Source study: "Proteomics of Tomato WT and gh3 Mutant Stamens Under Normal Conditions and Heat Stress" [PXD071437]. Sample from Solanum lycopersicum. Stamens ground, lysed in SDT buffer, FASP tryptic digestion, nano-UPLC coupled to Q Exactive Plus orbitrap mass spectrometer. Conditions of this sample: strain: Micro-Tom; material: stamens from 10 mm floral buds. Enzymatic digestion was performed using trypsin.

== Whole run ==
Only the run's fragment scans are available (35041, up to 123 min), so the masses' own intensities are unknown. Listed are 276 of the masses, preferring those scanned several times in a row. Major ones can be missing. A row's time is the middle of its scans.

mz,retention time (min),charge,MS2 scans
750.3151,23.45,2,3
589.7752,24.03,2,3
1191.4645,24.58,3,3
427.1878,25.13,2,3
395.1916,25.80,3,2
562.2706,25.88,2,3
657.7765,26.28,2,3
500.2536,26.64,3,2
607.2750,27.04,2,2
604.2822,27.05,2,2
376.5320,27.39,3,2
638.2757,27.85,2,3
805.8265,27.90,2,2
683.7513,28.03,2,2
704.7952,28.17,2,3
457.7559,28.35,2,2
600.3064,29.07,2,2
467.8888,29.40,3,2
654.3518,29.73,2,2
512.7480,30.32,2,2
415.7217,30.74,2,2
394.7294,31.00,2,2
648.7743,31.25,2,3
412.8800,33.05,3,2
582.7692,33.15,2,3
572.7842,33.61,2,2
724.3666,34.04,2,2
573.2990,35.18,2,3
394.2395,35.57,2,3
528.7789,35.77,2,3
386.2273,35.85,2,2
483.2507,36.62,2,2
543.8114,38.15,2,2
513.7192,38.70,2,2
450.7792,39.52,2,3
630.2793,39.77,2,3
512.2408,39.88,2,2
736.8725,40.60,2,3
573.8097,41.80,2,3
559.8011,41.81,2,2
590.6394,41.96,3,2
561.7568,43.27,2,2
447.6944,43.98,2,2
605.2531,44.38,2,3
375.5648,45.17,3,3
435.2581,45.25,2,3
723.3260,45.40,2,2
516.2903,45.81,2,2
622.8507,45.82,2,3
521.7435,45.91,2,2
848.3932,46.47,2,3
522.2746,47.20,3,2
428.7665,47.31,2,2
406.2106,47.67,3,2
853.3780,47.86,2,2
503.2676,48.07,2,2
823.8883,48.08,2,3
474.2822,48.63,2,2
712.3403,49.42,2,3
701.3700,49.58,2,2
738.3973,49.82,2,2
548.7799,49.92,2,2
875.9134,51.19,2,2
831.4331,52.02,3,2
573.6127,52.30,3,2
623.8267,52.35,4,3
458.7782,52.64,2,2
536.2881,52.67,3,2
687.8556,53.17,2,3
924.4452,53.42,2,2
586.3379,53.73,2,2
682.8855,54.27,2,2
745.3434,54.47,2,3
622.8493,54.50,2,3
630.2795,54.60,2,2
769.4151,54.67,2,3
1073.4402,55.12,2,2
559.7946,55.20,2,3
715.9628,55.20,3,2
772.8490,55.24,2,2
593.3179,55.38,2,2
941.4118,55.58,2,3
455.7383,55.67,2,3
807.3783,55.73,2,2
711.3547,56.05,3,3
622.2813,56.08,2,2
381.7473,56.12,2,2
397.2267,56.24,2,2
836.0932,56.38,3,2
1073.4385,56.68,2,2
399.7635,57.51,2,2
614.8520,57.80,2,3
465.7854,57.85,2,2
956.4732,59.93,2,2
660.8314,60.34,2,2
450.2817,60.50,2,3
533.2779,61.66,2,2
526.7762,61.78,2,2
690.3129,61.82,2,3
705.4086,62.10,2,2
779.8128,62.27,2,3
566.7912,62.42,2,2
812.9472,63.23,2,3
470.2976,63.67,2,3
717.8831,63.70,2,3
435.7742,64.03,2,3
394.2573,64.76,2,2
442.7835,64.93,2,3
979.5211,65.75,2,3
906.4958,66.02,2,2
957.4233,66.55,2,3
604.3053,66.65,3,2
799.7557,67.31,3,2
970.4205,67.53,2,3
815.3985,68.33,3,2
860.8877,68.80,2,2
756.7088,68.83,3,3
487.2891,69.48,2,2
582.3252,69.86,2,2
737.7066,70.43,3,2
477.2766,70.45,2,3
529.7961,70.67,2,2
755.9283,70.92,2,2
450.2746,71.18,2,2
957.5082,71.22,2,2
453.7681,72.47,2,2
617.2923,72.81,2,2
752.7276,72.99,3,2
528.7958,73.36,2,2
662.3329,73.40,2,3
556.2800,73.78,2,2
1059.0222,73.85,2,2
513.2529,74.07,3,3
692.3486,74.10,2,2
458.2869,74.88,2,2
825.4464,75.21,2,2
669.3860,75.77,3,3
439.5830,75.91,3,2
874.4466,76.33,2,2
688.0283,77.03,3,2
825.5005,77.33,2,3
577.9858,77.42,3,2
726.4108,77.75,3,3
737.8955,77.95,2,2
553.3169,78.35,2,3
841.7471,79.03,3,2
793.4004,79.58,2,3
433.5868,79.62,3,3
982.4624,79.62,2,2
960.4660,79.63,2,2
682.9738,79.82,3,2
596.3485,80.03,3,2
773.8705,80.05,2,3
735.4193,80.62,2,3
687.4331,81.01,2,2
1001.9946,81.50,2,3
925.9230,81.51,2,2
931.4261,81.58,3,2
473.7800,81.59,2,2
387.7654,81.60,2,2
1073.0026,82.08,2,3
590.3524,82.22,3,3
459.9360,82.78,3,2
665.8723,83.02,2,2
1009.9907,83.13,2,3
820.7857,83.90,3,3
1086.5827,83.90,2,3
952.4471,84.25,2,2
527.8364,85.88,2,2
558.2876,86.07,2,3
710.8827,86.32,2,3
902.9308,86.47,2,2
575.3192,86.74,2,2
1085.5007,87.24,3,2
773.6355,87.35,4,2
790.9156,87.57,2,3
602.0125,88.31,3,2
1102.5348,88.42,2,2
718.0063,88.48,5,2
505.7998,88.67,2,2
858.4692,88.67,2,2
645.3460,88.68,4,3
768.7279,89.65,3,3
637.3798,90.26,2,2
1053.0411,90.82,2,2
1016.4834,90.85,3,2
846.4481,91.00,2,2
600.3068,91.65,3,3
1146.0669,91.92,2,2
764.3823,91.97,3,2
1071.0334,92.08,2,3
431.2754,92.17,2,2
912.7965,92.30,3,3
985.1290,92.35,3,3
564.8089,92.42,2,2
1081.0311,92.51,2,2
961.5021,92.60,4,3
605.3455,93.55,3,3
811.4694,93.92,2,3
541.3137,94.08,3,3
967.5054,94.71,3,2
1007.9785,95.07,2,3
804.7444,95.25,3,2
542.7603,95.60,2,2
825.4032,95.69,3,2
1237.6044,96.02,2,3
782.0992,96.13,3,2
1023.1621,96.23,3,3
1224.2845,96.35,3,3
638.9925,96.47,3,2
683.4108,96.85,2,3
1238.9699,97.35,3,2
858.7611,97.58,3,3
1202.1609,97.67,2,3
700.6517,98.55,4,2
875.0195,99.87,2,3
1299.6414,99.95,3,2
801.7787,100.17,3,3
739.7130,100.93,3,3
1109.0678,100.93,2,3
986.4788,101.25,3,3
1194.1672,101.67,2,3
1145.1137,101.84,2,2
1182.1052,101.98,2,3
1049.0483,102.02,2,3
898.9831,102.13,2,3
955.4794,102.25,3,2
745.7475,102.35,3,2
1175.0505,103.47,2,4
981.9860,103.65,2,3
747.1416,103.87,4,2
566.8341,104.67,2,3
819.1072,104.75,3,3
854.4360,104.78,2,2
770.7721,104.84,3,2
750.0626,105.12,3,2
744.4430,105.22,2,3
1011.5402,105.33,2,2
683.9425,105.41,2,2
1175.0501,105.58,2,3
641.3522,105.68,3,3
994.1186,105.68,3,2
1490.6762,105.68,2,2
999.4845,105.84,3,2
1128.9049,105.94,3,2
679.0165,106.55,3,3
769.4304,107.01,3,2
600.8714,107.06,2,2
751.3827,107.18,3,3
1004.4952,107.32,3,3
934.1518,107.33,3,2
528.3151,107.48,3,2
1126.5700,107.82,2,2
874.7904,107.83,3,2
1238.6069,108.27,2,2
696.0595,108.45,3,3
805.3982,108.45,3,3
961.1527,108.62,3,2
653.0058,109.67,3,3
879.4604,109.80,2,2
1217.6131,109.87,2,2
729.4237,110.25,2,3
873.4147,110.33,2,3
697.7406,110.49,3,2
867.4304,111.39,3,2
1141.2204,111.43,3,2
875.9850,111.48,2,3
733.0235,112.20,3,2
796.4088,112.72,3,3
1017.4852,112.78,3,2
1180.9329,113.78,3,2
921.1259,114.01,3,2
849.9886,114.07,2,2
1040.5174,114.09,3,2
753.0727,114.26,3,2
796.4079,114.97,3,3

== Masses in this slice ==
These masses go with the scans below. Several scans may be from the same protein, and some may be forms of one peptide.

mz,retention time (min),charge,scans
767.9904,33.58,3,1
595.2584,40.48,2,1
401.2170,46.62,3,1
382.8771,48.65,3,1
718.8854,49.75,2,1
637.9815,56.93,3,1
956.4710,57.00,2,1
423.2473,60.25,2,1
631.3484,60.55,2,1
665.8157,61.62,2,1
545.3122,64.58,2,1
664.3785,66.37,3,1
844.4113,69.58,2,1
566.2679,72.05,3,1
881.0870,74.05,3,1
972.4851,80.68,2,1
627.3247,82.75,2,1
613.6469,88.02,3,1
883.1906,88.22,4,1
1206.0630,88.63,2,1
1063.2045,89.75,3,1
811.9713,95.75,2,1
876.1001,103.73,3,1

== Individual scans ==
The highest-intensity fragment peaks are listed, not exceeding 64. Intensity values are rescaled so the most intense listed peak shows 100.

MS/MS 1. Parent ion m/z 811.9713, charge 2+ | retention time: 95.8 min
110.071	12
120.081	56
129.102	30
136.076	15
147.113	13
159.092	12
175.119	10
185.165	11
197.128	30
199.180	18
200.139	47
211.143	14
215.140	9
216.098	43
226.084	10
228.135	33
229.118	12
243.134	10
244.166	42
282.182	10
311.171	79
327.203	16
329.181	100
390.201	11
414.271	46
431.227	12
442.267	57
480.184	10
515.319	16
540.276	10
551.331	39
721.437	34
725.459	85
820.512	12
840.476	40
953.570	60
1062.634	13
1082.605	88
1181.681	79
Peaks accounted for: 147.113 -> y(1)+, 244.166 -> y(2)+, 515.319 -> y(5)+, 725.459 -> y(7)+, 840.476 -> y(8)+, 953.570 -> y(9)+, 1082.605 -> y(10)+, 1181.681 -> y(11)+, 215.140 -> b(2)+, 329.181 -> b(3)+, 442.267 -> b(4)+, 129.102 -> y(1)-H2O+, 197.128 -> b(2)-H2O+, 311.171 -> b(3)-H2O+, 414.271 -> a(4)+, 200.139 -> internal NL-CO, 211.143 -> internal PL, 216.098 -> internal TN, 228.135 -> internal NL, 229.118 -> internal VE, 243.134 -> internal EI, 282.182 -> internal PLA, 327.203 -> internal NLV
Putative peptide: LTNLVEIDPLASLPK [very high]

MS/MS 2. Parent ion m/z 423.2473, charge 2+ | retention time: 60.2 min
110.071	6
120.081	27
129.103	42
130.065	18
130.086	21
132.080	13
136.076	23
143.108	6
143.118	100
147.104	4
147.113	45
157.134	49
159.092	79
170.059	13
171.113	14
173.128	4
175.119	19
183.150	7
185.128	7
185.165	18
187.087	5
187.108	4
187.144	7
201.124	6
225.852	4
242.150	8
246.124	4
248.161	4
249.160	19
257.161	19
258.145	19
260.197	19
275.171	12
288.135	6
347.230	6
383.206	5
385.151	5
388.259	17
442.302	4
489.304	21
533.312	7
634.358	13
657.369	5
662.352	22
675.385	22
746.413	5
Peaks accounted for: 147.113 -> y(1)+, 275.171 -> y(2)+, 388.259 -> y(3)+, 489.304 -> y(4)+, 675.385 -> y(5)+, 171.113 -> b(2)+, 129.103 -> y(1)-H2O+, 130.086 -> y(1)-NH3+, 257.161 -> y(2)-H2O+, 258.145 -> y(2)-NH3+, 657.369 -> y(5)-H2O+, 143.118 -> a(2)+, 242.150 -> internal LQ, 288.135 -> internal WT, 159.092 -> immonium W
Putative peptide: GLWTLQK [very high]

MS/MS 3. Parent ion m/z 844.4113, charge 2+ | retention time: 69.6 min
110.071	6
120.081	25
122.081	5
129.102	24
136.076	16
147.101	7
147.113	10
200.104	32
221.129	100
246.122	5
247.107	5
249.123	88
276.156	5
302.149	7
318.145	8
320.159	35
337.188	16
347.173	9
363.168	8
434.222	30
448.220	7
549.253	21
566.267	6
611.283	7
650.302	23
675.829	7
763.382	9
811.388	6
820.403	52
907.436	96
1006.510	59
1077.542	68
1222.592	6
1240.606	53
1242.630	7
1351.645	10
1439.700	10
Peaks accounted for: 147.113 -> y(1)+, 276.156 -> y(2)+, 434.222 -> y(4)+, 549.253 -> y(5)+, 650.302 -> y(6)+, 763.382 -> y(7)+, 820.403 -> y(8)+, 907.436 -> y(9)+, 1006.510 -> y(10)+, 1077.542 -> y(11)+, 1240.606 -> y(12)+, 1439.700 -> y(14)+, 249.123 -> b(2)+, 320.159 -> b(3)+, 448.220 -> b(4)+, 611.283 -> b(5)+, 129.102 -> y(1)-H2O+, 1222.592 -> y(12)-H2O+, 1351.645 -> y(13)-NH3+, 675.829 -> y(13)-H2O++, 302.149 -> b(3)-H2O+, 221.129 -> a(2)+, 200.104 -> internal AQ, 347.173 -> internal FAQ, 363.168 -> internal AQY, 120.081 -> immonium F, 136.076 -> immonium Y
Putative peptide: TFAQYAVSGLTDASEK [very high]

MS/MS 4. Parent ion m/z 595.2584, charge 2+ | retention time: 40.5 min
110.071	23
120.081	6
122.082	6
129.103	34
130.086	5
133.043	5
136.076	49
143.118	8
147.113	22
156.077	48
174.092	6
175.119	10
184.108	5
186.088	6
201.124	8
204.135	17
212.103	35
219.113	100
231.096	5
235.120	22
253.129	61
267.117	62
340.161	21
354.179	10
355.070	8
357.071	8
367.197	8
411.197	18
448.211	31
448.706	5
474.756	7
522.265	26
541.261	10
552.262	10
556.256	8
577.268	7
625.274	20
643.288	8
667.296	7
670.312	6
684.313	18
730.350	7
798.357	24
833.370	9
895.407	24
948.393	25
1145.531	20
Peaks accounted for: nothing assigned
Putative peptide: unidentified

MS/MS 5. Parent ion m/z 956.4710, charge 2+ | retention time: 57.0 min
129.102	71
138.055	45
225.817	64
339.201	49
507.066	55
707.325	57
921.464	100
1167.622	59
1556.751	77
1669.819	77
Peaks accounted for: 707.325 -> y(6)+, 921.464 -> y(8)+, 1167.622 -> y(10)+, 339.201 -> b(3)-H2O+
Putative peptide: DKLESGDFVTISTSQER [low]

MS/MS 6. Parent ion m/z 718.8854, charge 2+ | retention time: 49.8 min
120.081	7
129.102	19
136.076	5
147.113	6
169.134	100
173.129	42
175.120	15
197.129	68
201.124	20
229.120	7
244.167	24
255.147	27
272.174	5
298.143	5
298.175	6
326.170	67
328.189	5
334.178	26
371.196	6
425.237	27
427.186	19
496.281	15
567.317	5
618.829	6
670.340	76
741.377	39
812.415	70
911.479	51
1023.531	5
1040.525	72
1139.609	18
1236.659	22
Peaks accounted for: 147.113 -> y(1)+, 244.167 -> y(2)+, 670.340 -> y(6)+, 741.377 -> y(7)+, 371.196 -> y(7)++, 812.415 -> y(8)+, 911.479 -> y(9)+, 1040.525 -> y(10)+, 1139.609 -> y(11)+, 1236.659 -> y(12)+, 618.829 -> y(12)++, 201.124 -> b(2)+, 298.175 -> b(3)+, 129.102 -> y(1)-H2O+, 173.129 -> a(2)+, 169.134 -> internal VP-CO, 197.129 -> internal VP, 229.120 -> internal VE, 326.170 -> internal PVE, 328.189 -> internal VEV, 425.237 -> internal VPVE, 427.186 -> internal PAEE, 567.317 -> internal PVEVAA
Putative peptide: TVPVEVAAPAEEPK [very high]

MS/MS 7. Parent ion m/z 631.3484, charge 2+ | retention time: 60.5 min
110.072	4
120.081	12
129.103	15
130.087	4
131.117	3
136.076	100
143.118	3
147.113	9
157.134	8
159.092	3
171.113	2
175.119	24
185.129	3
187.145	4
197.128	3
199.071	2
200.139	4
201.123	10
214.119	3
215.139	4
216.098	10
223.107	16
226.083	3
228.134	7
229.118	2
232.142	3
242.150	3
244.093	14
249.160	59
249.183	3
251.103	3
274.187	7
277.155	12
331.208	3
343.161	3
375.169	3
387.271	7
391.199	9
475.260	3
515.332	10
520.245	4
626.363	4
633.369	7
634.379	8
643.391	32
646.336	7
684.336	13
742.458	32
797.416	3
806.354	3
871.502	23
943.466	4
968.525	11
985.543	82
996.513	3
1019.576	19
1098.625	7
Peaks accounted for: 175.119 -> y(1)+, 274.187 -> y(2)+, 387.271 -> y(3)+, 515.332 -> y(4)+, 643.391 -> y(5)+, 742.458 -> y(6)+, 871.502 -> y(7)+, 985.543 -> y(8)+, 1098.625 -> y(9)+, 277.155 -> b(2)+, 391.199 -> b(3)+, 520.245 -> b(4)+, 626.363 -> y(5)-NH3+, 968.525 -> y(8)-NH3+, 249.160 -> a(2)+, 200.139 -> internal LN-CO, 201.123 -> internal EV-CO, 216.098 -> internal NE-CO, 226.083 -> internal NE-H2O, 228.134 -> internal LN, 229.118 -> internal EV, 242.150 -> internal QI, 244.093 -> internal NE, 343.161 -> internal NEV, 136.076 -> immonium Y
Putative peptide: YLNEVQQIVR [very high]

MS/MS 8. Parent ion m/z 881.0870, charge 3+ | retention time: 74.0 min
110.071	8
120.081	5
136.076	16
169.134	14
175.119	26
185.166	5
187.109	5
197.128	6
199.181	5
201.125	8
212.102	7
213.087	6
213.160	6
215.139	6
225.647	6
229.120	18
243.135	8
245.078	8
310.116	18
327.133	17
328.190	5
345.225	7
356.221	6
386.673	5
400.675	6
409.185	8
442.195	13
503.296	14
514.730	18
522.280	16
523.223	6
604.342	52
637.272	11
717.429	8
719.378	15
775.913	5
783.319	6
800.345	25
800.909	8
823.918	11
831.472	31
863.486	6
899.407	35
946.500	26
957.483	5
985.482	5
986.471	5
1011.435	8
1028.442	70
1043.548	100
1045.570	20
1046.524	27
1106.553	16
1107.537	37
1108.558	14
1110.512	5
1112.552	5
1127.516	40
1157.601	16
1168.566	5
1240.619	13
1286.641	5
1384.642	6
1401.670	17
Peaks accounted for: 175.119 -> y(1)+, 345.225 -> y(3)+, 503.296 -> y(5)+, 604.342 -> y(6)+, 717.429 -> y(7)+, 831.472 -> y(8)+, 946.500 -> y(9)+, 1043.548 -> y(10)+, 522.280 -> y(10)++, 1157.601 -> y(11)+, 1286.641 -> y(12)+, 1401.670 -> y(13)+, 310.116 -> b(3)+, 409.185 -> b(4)+, 523.223 -> b(5)+, 637.272 -> b(6)+, 800.345 -> b(7)+, 400.675 -> b(7)++, 899.407 -> b(8)+, 1028.442 -> b(9)+, 514.730 -> b(9)++, 1127.516 -> b(10)+, 1240.619 -> b(11)+, 1384.642 -> y(13)-NH3+, 783.319 -> b(7)-NH3+, 1011.435 -> b(9)-NH3+, 185.166 -> internal VL-CO, 197.128 -> internal IT-H2O, 201.125 -> internal VE-CO, 212.102 -> internal NP, 213.087 -> internal PD, 213.160 -> internal VL, 215.139 -> internal IT, 229.120 -> internal VE, 245.078 -> internal DE, 327.133 -> internal NPD, 328.190 -> internal VEV, 110.071 -> immonium H, 136.076 -> immonium Y
Putative peptide: DGHVNNYVEVLDENPDNITSAAVR [very high]

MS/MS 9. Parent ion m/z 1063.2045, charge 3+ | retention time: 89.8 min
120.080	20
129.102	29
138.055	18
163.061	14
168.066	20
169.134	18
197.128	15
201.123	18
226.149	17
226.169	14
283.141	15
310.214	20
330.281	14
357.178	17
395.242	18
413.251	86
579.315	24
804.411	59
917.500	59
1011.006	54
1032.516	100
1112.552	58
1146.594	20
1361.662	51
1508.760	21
Peaks accounted for: 804.411 -> y(7)+, 917.500 -> y(8)+, 1032.516 -> y(9)+, 1361.662 -> y(12)+, 1508.760 -> y(13)+, 413.251 -> b(4)+, 129.102 -> y(1)-H2O+, 283.141 -> b(3)-NH3+, 395.242 -> b(4)-H2O+, 169.134 -> internal PV-CO, 197.128 -> internal PV, 201.123 -> internal LS, 310.214 -> internal IPV, 357.178 -> internal IEN, 120.080 -> immonium F
Putative peptide: GNKIPVIENLGATEDQFDTIDLSDNEIVK [low]

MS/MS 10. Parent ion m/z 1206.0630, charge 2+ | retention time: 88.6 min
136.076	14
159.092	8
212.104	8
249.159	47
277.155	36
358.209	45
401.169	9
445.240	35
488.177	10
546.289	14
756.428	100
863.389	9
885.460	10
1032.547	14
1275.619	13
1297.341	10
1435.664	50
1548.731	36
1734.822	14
Peaks accounted for: 358.209 -> y(3)+, 445.240 -> y(4)+, 546.289 -> y(5)+, 756.428 -> y(7)+, 885.460 -> y(8)+, 1032.547 -> y(9)+, 1275.619 -> y(11)+, 1435.664 -> y(12)+, 1548.731 -> y(13)+, 1734.822 -> y(14)+, 277.155 -> b(2)+, 863.389 -> b(7)+, 249.159 -> a(2)+, 212.104 -> internal PN, 401.169 -> internal VDGE, 488.177 -> internal DGEW, 136.076 -> immonium Y, 159.092 -> immonium W
Putative peptide: YIVDGEWIC(cam)NEFEPITSPNK [very high]

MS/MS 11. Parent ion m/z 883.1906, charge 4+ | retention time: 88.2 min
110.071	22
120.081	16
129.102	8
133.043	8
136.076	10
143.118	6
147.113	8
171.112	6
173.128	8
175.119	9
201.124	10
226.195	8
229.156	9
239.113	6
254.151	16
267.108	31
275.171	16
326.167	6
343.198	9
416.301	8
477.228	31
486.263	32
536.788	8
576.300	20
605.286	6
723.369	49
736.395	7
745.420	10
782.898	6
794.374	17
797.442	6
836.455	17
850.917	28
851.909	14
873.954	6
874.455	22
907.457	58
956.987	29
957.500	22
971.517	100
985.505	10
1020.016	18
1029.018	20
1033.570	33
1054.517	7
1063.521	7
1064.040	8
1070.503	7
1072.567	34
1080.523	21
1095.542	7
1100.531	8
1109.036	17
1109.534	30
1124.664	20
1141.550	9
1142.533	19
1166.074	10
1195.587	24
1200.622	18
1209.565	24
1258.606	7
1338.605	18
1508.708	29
Peaks accounted for: 175.119 -> y(1)+, 416.301 -> y(3)+, 745.420 -> y(6)+, 874.455 -> y(7)+, 971.517 -> y(8)+, 486.263 -> y(8)++, 1072.567 -> y(9)+, 536.788 -> y(9)++, 1200.622 -> y(10)+, 267.108 -> b(2)+, 794.374 -> b(13)++, 850.917 -> b(14)++, 907.457 -> b(15)++, 956.987 -> b(16)++, 985.505 -> b(17)++, 1029.018 -> b(18)++, 1109.036 -> b(19)++, 1020.016 -> b(18)-H2O++, 1100.531 -> b(19)-NH3++, 239.113 -> a(2)+, 143.118 -> internal LG-CO, 171.112 -> internal LG, 343.198 -> internal LQT, 110.071 -> immonium H, 120.081 -> immonium F, 133.043 -> immonium C(cam), 136.076 -> immonium Y, 1109.534 -> b(19)++ M+1
Putative peptide: HELGMNYNFIRPDLIVGSC(cam)LQTPEDVDKLR [very high]

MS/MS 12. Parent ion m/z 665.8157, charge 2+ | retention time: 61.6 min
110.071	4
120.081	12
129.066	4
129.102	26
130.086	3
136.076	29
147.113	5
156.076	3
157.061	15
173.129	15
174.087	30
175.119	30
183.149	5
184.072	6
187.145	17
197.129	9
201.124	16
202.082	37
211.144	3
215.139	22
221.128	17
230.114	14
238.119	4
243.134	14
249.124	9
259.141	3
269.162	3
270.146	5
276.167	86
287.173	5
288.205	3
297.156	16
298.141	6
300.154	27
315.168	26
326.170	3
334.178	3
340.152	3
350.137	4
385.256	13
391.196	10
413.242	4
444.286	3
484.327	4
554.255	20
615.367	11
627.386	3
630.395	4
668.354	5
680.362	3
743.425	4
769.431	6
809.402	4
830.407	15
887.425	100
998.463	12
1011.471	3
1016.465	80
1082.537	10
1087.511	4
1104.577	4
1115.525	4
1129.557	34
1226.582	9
Peaks accounted for: 175.119 -> y(1)+, 276.167 -> y(2)+, 391.196 -> y(3)+, 554.255 -> y(4)+, 334.178 -> y(5)++, 830.407 -> y(6)+, 887.425 -> y(7)+, 1016.465 -> y(8)+, 1129.557 -> y(9)+, 202.082 -> b(2)+, 315.168 -> b(3)+, 259.141 -> y(2)-NH3+, 998.463 -> y(8)-H2O+, 184.072 -> b(2)-H2O+, 297.156 -> b(3)-H2O+, 298.141 -> b(3)-NH3+, 174.087 -> a(2)+, 287.173 -> a(3)+, 173.129 -> internal SL-CO, 201.124 -> internal SL, 215.139 -> internal LE-CO, 243.134 -> internal LE, 300.154 -> internal LEG, 350.137 -> internal EGY, 136.076 -> immonium Y
Putative peptide: NSLEGYIYDTR [very high]

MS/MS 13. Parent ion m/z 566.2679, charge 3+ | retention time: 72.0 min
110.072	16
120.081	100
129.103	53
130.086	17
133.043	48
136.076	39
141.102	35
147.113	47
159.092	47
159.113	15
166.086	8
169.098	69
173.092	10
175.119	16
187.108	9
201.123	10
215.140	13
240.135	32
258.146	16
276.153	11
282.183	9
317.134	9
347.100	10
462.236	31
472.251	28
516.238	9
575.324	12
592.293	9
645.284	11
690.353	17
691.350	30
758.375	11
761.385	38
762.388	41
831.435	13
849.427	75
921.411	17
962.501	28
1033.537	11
Peaks accounted for: 147.113 -> y(1)+, 276.153 -> y(2)+, 462.236 -> y(3)+, 575.324 -> y(4)+, 690.353 -> y(5)+, 761.385 -> y(6)+, 921.411 -> y(7)+, 258.146 -> b(2)+, 129.103 -> y(1)-H2O+, 130.086 -> y(1)-NH3+, 240.135 -> b(2)-H2O+, 516.238 -> b(4)-H2O+, 645.284 -> b(5)-H2O+, 758.375 -> b(6)-H2O+, 347.100 -> internal C(cam)AD, 120.081 -> immonium F, 133.043 -> immonium C(cam), 159.092 -> immonium W
Putative peptide: EKFEELC(cam)ADLWEK [very high]

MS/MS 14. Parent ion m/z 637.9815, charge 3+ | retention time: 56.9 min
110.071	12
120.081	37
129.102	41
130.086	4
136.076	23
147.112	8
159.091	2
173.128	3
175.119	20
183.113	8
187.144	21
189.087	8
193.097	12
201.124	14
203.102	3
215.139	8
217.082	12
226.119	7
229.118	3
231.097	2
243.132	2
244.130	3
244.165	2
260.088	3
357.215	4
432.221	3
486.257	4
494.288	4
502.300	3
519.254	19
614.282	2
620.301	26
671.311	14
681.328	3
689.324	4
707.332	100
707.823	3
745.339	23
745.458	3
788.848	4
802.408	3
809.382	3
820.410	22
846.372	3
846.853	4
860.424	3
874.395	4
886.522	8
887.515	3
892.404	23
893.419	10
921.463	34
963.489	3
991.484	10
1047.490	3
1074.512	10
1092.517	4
Peaks accounted for: 175.119 -> y(1)+, 432.221 -> y(3)+, 519.254 -> y(4)+, 620.301 -> y(5)+, 707.332 -> y(6)+, 820.410 -> y(7)+, 921.463 -> y(8)+, 244.130 -> b(2)+, 357.215 -> b(3)+, 486.257 -> b(4)+, 745.339 -> b(7)+, 892.404 -> b(8)+, 991.484 -> b(9)+, 1092.517 -> b(10)+, 689.324 -> y(6)-H2O+, 802.408 -> y(7)-H2O+, 226.119 -> b(2)-H2O+, 874.395 -> b(8)-H2O+, 1074.512 -> b(10)-H2O+, 173.128 -> internal VT-CO, 183.113 -> internal VT-H2O, 187.144 -> internal TI-CO, 189.087 -> internal ST, 201.124 -> internal VT, 215.139 -> internal TI, 217.082 -> internal ES, 243.132 -> internal LE, 260.088 -> internal SGD, 120.081 -> immonium F
Putative peptide: DKLESGDFVTISTSQER [very high]

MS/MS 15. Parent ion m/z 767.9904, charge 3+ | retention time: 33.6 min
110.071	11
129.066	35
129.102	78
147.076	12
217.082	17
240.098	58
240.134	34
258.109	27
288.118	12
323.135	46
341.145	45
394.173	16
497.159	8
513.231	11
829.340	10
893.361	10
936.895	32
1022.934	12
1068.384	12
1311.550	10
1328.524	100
Peaks accounted for: 513.231 -> y(4)+, 829.340 -> y(7)+, 1328.524 -> y(12)+, 936.895 -> y(17)++, 1022.934 -> y(19)++, 258.109 -> b(2)+, 240.098 -> b(2)-H2O+, 341.145 -> b(3)-H2O+, 217.082 -> internal SE, 288.118 -> internal ASE, 110.071 -> immonium H
Putative peptide: EQTASEAEKPSADENSDHDEL [high]

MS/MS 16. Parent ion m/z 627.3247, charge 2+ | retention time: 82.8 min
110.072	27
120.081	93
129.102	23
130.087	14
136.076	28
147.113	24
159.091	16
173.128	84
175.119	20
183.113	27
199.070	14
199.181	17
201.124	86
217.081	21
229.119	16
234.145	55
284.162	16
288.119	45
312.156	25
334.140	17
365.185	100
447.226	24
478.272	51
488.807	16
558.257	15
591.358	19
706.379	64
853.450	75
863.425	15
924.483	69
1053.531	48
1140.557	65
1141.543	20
Peaks accounted for: 147.113 -> y(1)+, 234.145 -> y(2)+, 365.185 -> y(3)+, 478.272 -> y(4)+, 591.358 -> y(5)+, 706.379 -> y(6)+, 853.450 -> y(7)+, 924.483 -> y(8)+, 1053.531 -> y(9)+, 1140.557 -> y(10)+, 201.124 -> b(2)+, 129.102 -> y(1)-H2O+, 130.087 -> y(1)-NH3+, 183.113 -> b(2)-H2O+, 312.156 -> b(3)-H2O+, 173.128 -> a(2)+, 199.070 -> internal SE-H2O, 217.081 -> internal SE, 229.119 -> internal DL, 288.119 -> internal SEA, 334.140 -> internal AFD, 447.226 -> internal AFDL, 120.081 -> immonium F
Putative peptide: LSEAFDLLMSK [very high]

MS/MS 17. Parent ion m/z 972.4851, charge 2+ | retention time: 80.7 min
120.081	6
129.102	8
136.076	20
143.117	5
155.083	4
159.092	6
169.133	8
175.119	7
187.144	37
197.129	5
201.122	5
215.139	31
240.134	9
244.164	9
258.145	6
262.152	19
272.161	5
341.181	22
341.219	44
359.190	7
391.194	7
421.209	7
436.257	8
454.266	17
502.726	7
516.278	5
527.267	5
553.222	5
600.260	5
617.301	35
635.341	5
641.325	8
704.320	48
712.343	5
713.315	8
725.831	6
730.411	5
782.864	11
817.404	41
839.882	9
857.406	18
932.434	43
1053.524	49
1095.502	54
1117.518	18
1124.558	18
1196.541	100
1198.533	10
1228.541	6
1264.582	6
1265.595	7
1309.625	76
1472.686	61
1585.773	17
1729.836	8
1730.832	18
Peaks accounted for: 175.119 -> y(1)+, 262.152 -> y(2)+, 391.194 -> y(3)+, 704.320 -> y(6)+, 817.404 -> y(7)+, 932.434 -> y(8)+, 1095.502 -> y(9)+, 1196.541 -> y(10)+, 1309.625 -> y(11)+, 1472.686 -> y(12)+, 1585.773 -> y(13)+, 1729.836 -> y(15)+, 215.139 -> b(2)+, 272.161 -> b(3)+, 359.190 -> b(4)+, 635.341 -> b(6)+, 600.260 -> y(5)-NH3+, 197.129 -> b(2)-H2O+, 341.181 -> b(4)-H2O+, 454.266 -> b(5)-H2O+, 730.411 -> b(7)-H2O+, 187.144 -> a(2)+, 244.164 -> a(3)+, 201.122 -> internal SL, 240.134 -> internal LGS-H2O, 258.145 -> internal LGS, 421.209 -> internal GSLY, 136.076 -> immonium Y
Putative peptide: TLGSLYLTYDISPEESR [very high]

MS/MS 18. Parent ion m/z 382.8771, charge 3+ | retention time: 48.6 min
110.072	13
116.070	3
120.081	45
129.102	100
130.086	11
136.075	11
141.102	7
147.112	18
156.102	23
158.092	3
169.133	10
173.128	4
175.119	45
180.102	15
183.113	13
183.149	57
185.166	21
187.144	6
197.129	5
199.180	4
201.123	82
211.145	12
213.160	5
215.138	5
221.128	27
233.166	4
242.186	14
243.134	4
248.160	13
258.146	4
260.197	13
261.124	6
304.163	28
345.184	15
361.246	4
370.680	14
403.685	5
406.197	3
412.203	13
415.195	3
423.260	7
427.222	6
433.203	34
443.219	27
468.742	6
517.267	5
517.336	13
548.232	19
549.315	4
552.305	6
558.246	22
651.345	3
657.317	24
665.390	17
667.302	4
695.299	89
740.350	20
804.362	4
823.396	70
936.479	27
Peaks accounted for: 175.119 -> y(1)+, 304.163 -> y(2)+, 433.203 -> y(3)+, 548.232 -> y(4)+, 695.299 -> y(5)+, 823.396 -> y(6)+, 412.203 -> y(6)++, 936.479 -> y(7)+, 468.742 -> y(7)++, 517.267 -> y(8)++, 345.184 -> y(8)+++, 211.145 -> b(2)+, 158.092 -> y(1)-NH3+, 415.195 -> y(3)-H2O+, 403.685 -> y(6)-NH3++, 183.149 -> a(2)+, 242.186 -> internal LK, 120.081 -> immonium F
Putative peptide: IPLKFDEER [very high]

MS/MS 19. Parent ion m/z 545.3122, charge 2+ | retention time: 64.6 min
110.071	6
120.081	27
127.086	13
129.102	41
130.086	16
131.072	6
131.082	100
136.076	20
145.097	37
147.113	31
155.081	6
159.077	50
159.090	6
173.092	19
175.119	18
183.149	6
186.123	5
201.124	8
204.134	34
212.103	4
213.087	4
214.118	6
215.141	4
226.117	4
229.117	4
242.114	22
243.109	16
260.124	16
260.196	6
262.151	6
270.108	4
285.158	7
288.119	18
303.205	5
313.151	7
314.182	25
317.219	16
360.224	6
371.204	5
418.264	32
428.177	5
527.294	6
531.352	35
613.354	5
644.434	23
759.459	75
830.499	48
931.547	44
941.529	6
Peaks accounted for: 147.113 -> y(1)+, 260.196 -> y(2)+, 317.219 -> y(3)+, 418.264 -> y(4)+, 531.352 -> y(5)+, 644.434 -> y(6)+, 759.459 -> y(7)+, 830.499 -> y(8)+, 931.547 -> y(9)+, 159.077 -> b(2)+, 260.124 -> b(3)+, 129.102 -> y(1)-H2O+, 130.086 -> y(1)-NH3+, 242.114 -> b(3)-H2O+, 313.151 -> b(4)-H2O+, 428.177 -> b(5)-H2O+, 131.082 -> a(2)+, 145.097 -> internal AT-CO, 155.081 -> internal AT-H2O, 173.092 -> internal AT, 201.124 -> internal DI-CO, 215.141 -> internal LT, 229.117 -> internal DI, 270.108 -> internal TAD-H2O, 288.119 -> internal TAD
Putative peptide: SATADILTGLK [very high]

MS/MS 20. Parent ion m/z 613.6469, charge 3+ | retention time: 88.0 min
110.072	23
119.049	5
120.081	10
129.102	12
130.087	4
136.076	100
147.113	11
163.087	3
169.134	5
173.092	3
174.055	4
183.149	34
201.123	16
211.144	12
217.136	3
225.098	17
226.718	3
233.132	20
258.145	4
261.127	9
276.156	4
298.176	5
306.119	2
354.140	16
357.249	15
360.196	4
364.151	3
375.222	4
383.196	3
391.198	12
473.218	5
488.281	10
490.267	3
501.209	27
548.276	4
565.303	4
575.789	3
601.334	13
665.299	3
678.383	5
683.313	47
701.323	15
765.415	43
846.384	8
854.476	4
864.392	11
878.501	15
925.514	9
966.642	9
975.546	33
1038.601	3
Peaks accounted for: nothing assigned
Putative peptide: no peptide assigned

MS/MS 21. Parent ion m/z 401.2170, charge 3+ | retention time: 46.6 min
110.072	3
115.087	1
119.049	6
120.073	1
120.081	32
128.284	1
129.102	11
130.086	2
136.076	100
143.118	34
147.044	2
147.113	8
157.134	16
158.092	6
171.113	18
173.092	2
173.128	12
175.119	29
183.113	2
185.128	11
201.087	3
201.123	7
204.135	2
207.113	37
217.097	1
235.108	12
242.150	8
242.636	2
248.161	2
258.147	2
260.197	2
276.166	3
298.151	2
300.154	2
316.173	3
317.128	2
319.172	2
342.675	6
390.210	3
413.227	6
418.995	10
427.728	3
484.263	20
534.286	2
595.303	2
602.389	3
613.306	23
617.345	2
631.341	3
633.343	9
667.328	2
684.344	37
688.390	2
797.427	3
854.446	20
Peaks accounted for: 175.119 -> y(1)+, 276.166 -> y(2)+, 413.227 -> y(3)+, 484.263 -> y(4)+, 242.636 -> y(4)++, 613.306 -> y(5)+, 684.344 -> y(6)+, 342.675 -> y(6)++, 797.427 -> y(7)+, 854.446 -> y(8)+, 427.728 -> y(8)++, 235.108 -> b(2)+, 158.092 -> y(1)-NH3+, 298.151 -> y(5)-H2O++, 390.210 -> y(7)-H2O++, 217.097 -> b(2)-H2O+, 143.118 -> internal LG-CO, 157.134 -> internal AL-CO, 171.113 -> internal LG, 173.092 -> internal AE-CO, 185.128 -> internal AL, 201.087 -> internal AE, 242.150 -> internal ALG, 110.072 -> immonium H, 136.076 -> immonium Y
Putative peptide: YALGLAEAHTR [very high]

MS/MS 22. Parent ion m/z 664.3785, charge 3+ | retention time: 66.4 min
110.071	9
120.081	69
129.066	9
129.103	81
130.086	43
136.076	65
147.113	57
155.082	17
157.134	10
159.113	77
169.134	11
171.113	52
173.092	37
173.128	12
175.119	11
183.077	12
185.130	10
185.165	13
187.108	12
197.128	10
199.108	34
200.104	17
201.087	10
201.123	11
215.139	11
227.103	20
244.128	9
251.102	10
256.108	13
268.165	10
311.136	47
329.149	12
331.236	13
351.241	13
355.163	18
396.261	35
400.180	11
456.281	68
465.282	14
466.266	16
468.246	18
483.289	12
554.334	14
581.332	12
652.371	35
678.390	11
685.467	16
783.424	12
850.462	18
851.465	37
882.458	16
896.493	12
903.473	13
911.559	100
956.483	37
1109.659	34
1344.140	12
Peaks accounted for: 147.113 -> y(1)+, 331.236 -> y(3)+, 685.467 -> y(6)+, 911.559 -> y(8)+, 456.281 -> y(8)++, 1109.659 -> y(10)+, 201.087 -> b(2)+, 329.149 -> b(3)+, 400.180 -> b(4)+, 882.458 -> b(9)+, 129.103 -> y(1)-H2O+, 130.086 -> y(1)-NH3+, 183.077 -> b(2)-H2O+, 311.136 -> b(3)-H2O+, 173.092 -> a(2)+, 268.165 -> internal PVA, 355.163 -> internal PEQ, 396.261 -> internal KPVA, 466.266 -> internal PVAPT, 468.246 -> internal PEQI, 581.332 -> internal PEQII, 652.371 -> internal PEQIIA
Putative peptide: EAQASKPVAPTPEQIIAIK [high]

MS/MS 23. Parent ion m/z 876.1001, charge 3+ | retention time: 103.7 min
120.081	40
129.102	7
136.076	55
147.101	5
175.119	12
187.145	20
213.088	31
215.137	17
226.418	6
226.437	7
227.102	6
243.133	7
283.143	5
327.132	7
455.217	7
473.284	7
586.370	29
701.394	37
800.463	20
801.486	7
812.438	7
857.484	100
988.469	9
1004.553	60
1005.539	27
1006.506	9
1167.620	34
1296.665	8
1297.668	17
Peaks accounted for: 175.119 -> y(1)+, 473.284 -> y(4)+, 586.370 -> y(5)+, 701.394 -> y(6)+, 800.463 -> y(7)+, 857.484 -> y(8)+, 1004.553 -> y(9)+, 1167.620 -> y(10)+, 1296.665 -> y(11)+, 215.137 -> b(2)+, 187.145 -> a(2)+, 213.088 -> internal PD, 243.133 -> internal LE, 327.132 -> internal NPD, 455.217 -> internal PDLE, 120.081 -> immonium F, 136.076 -> immonium Y
Putative peptide: TIFC(cam)LQQNPDLEYFGVDINAIR [high]

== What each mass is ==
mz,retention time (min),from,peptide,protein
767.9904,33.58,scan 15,EQTASEAEKPSADENSDHDEL,Heat shock 70 kDa protein 17 (A0A3Q7I6P6)
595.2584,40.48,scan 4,unassigned,-
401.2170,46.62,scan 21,YALGLAEAHTR,Heat shock 70 kDa protein 17 (A0A3Q7I6P6)
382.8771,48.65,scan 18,IPLKFDEER,ptpkis1
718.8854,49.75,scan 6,TVPVEVAAPAEEPK,U2A'/phosphoprotein 32 family A C-terminal domain-containing protein (A0A3Q7FTK4)
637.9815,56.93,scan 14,DKLESGDFVTISTSQER,Heat shock 70 kDa protein 17 (A0A3Q7I6P6)
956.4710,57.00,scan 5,DKLESGDFVTISTSQER (uncertain),"Heat shock 70 kDa protein 17 (A0A3Q7I6P6), if the peptide is right"
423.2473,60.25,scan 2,GLWTLQK,ptpkis1
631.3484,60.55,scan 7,YLNEVQQIVR,Heat shock 70 kDa protein 17 (A0A3Q7I6P6)
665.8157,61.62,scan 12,NSLEGYIYDTR,Heat shock 70 kDa protein 17 (A0A3Q7I6P6)
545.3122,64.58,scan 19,SATADILTGLK,ptpkis1
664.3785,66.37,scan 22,EAQASKPVAPTPEQIIAIK,U2A'/phosphoprotein 32 family A C-terminal domain-containing protein (A0A3Q7FTK4)
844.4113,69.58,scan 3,TFAQYAVSGLTDASEK,Heat shock 70 kDa protein 17 (A0A3Q7I6P6)
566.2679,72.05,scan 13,EKFEELC(cam)ADLWEK,Heat shock 70 kDa protein 17 (A0A3Q7I6P6)
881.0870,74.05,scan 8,DGHVNNYVEVLDENPDNITSAAVR,ptpkis1
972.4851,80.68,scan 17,TLGSLYLTYDISPEESR,Heat shock 70 kDa protein 17 (A0A3Q7I6P6)
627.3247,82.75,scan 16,LSEAFDLLMSK,ptpkis1
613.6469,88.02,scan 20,unassigned,-
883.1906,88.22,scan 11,HELGMNYNFIRPDLIVGSC(cam)LQTPEDVDKLR,ptpkis1
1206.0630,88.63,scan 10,YIVDGEWIC(cam)NEFEPITSPNK,ptpkis1
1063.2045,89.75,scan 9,GNKIPVIENLGATEDQFDTIDLSDNEIVK (uncertain),"U2A'/phosphoprotein 32 family A C-terminal domain-containing protein (A0A3Q7FTK4), if the peptide is right"
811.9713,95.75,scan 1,LTNLVEIDPLASLPK,U2A'/phosphoprotein 32 family A C-terminal domain-containing protein (A0A3Q7FTK4)
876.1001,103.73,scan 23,TIFC(cam)LQQNPDLEYFGVDINAIR,ptpkis1

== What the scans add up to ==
- Scans 1, 6 and 22: 3 peptides of U2A'/phosphoprotein 32 family A C-terminal domain-containing protein (LOC101248760, A0A3Q7FTK4). These scans cover residues 100-114 and 178-210 of its 286 residues. Scan 9 may belong here too.
- Scans 2, 8, 10, 11, 16, 18, 19 and 23: 8 peptides of Dual specificity protein phosphatase 4 (ptpkis1, Q93X44). These scans cover residues 82-111, 117-138, 211-221, 233-243, 272-287 and 298-341 of its 370 residues.
- Scans 3, 7, 12, 13, 14, 15, 17 and 21: 8 peptides of Heat shock 70 kDa protein 17 (A0A3Q7I6P6). These scans cover residues 110-126, 150-160, 340-352, 500-515, 669-696, 777-786 and 891-911 of its 911 residues. Scan 5 may belong here too.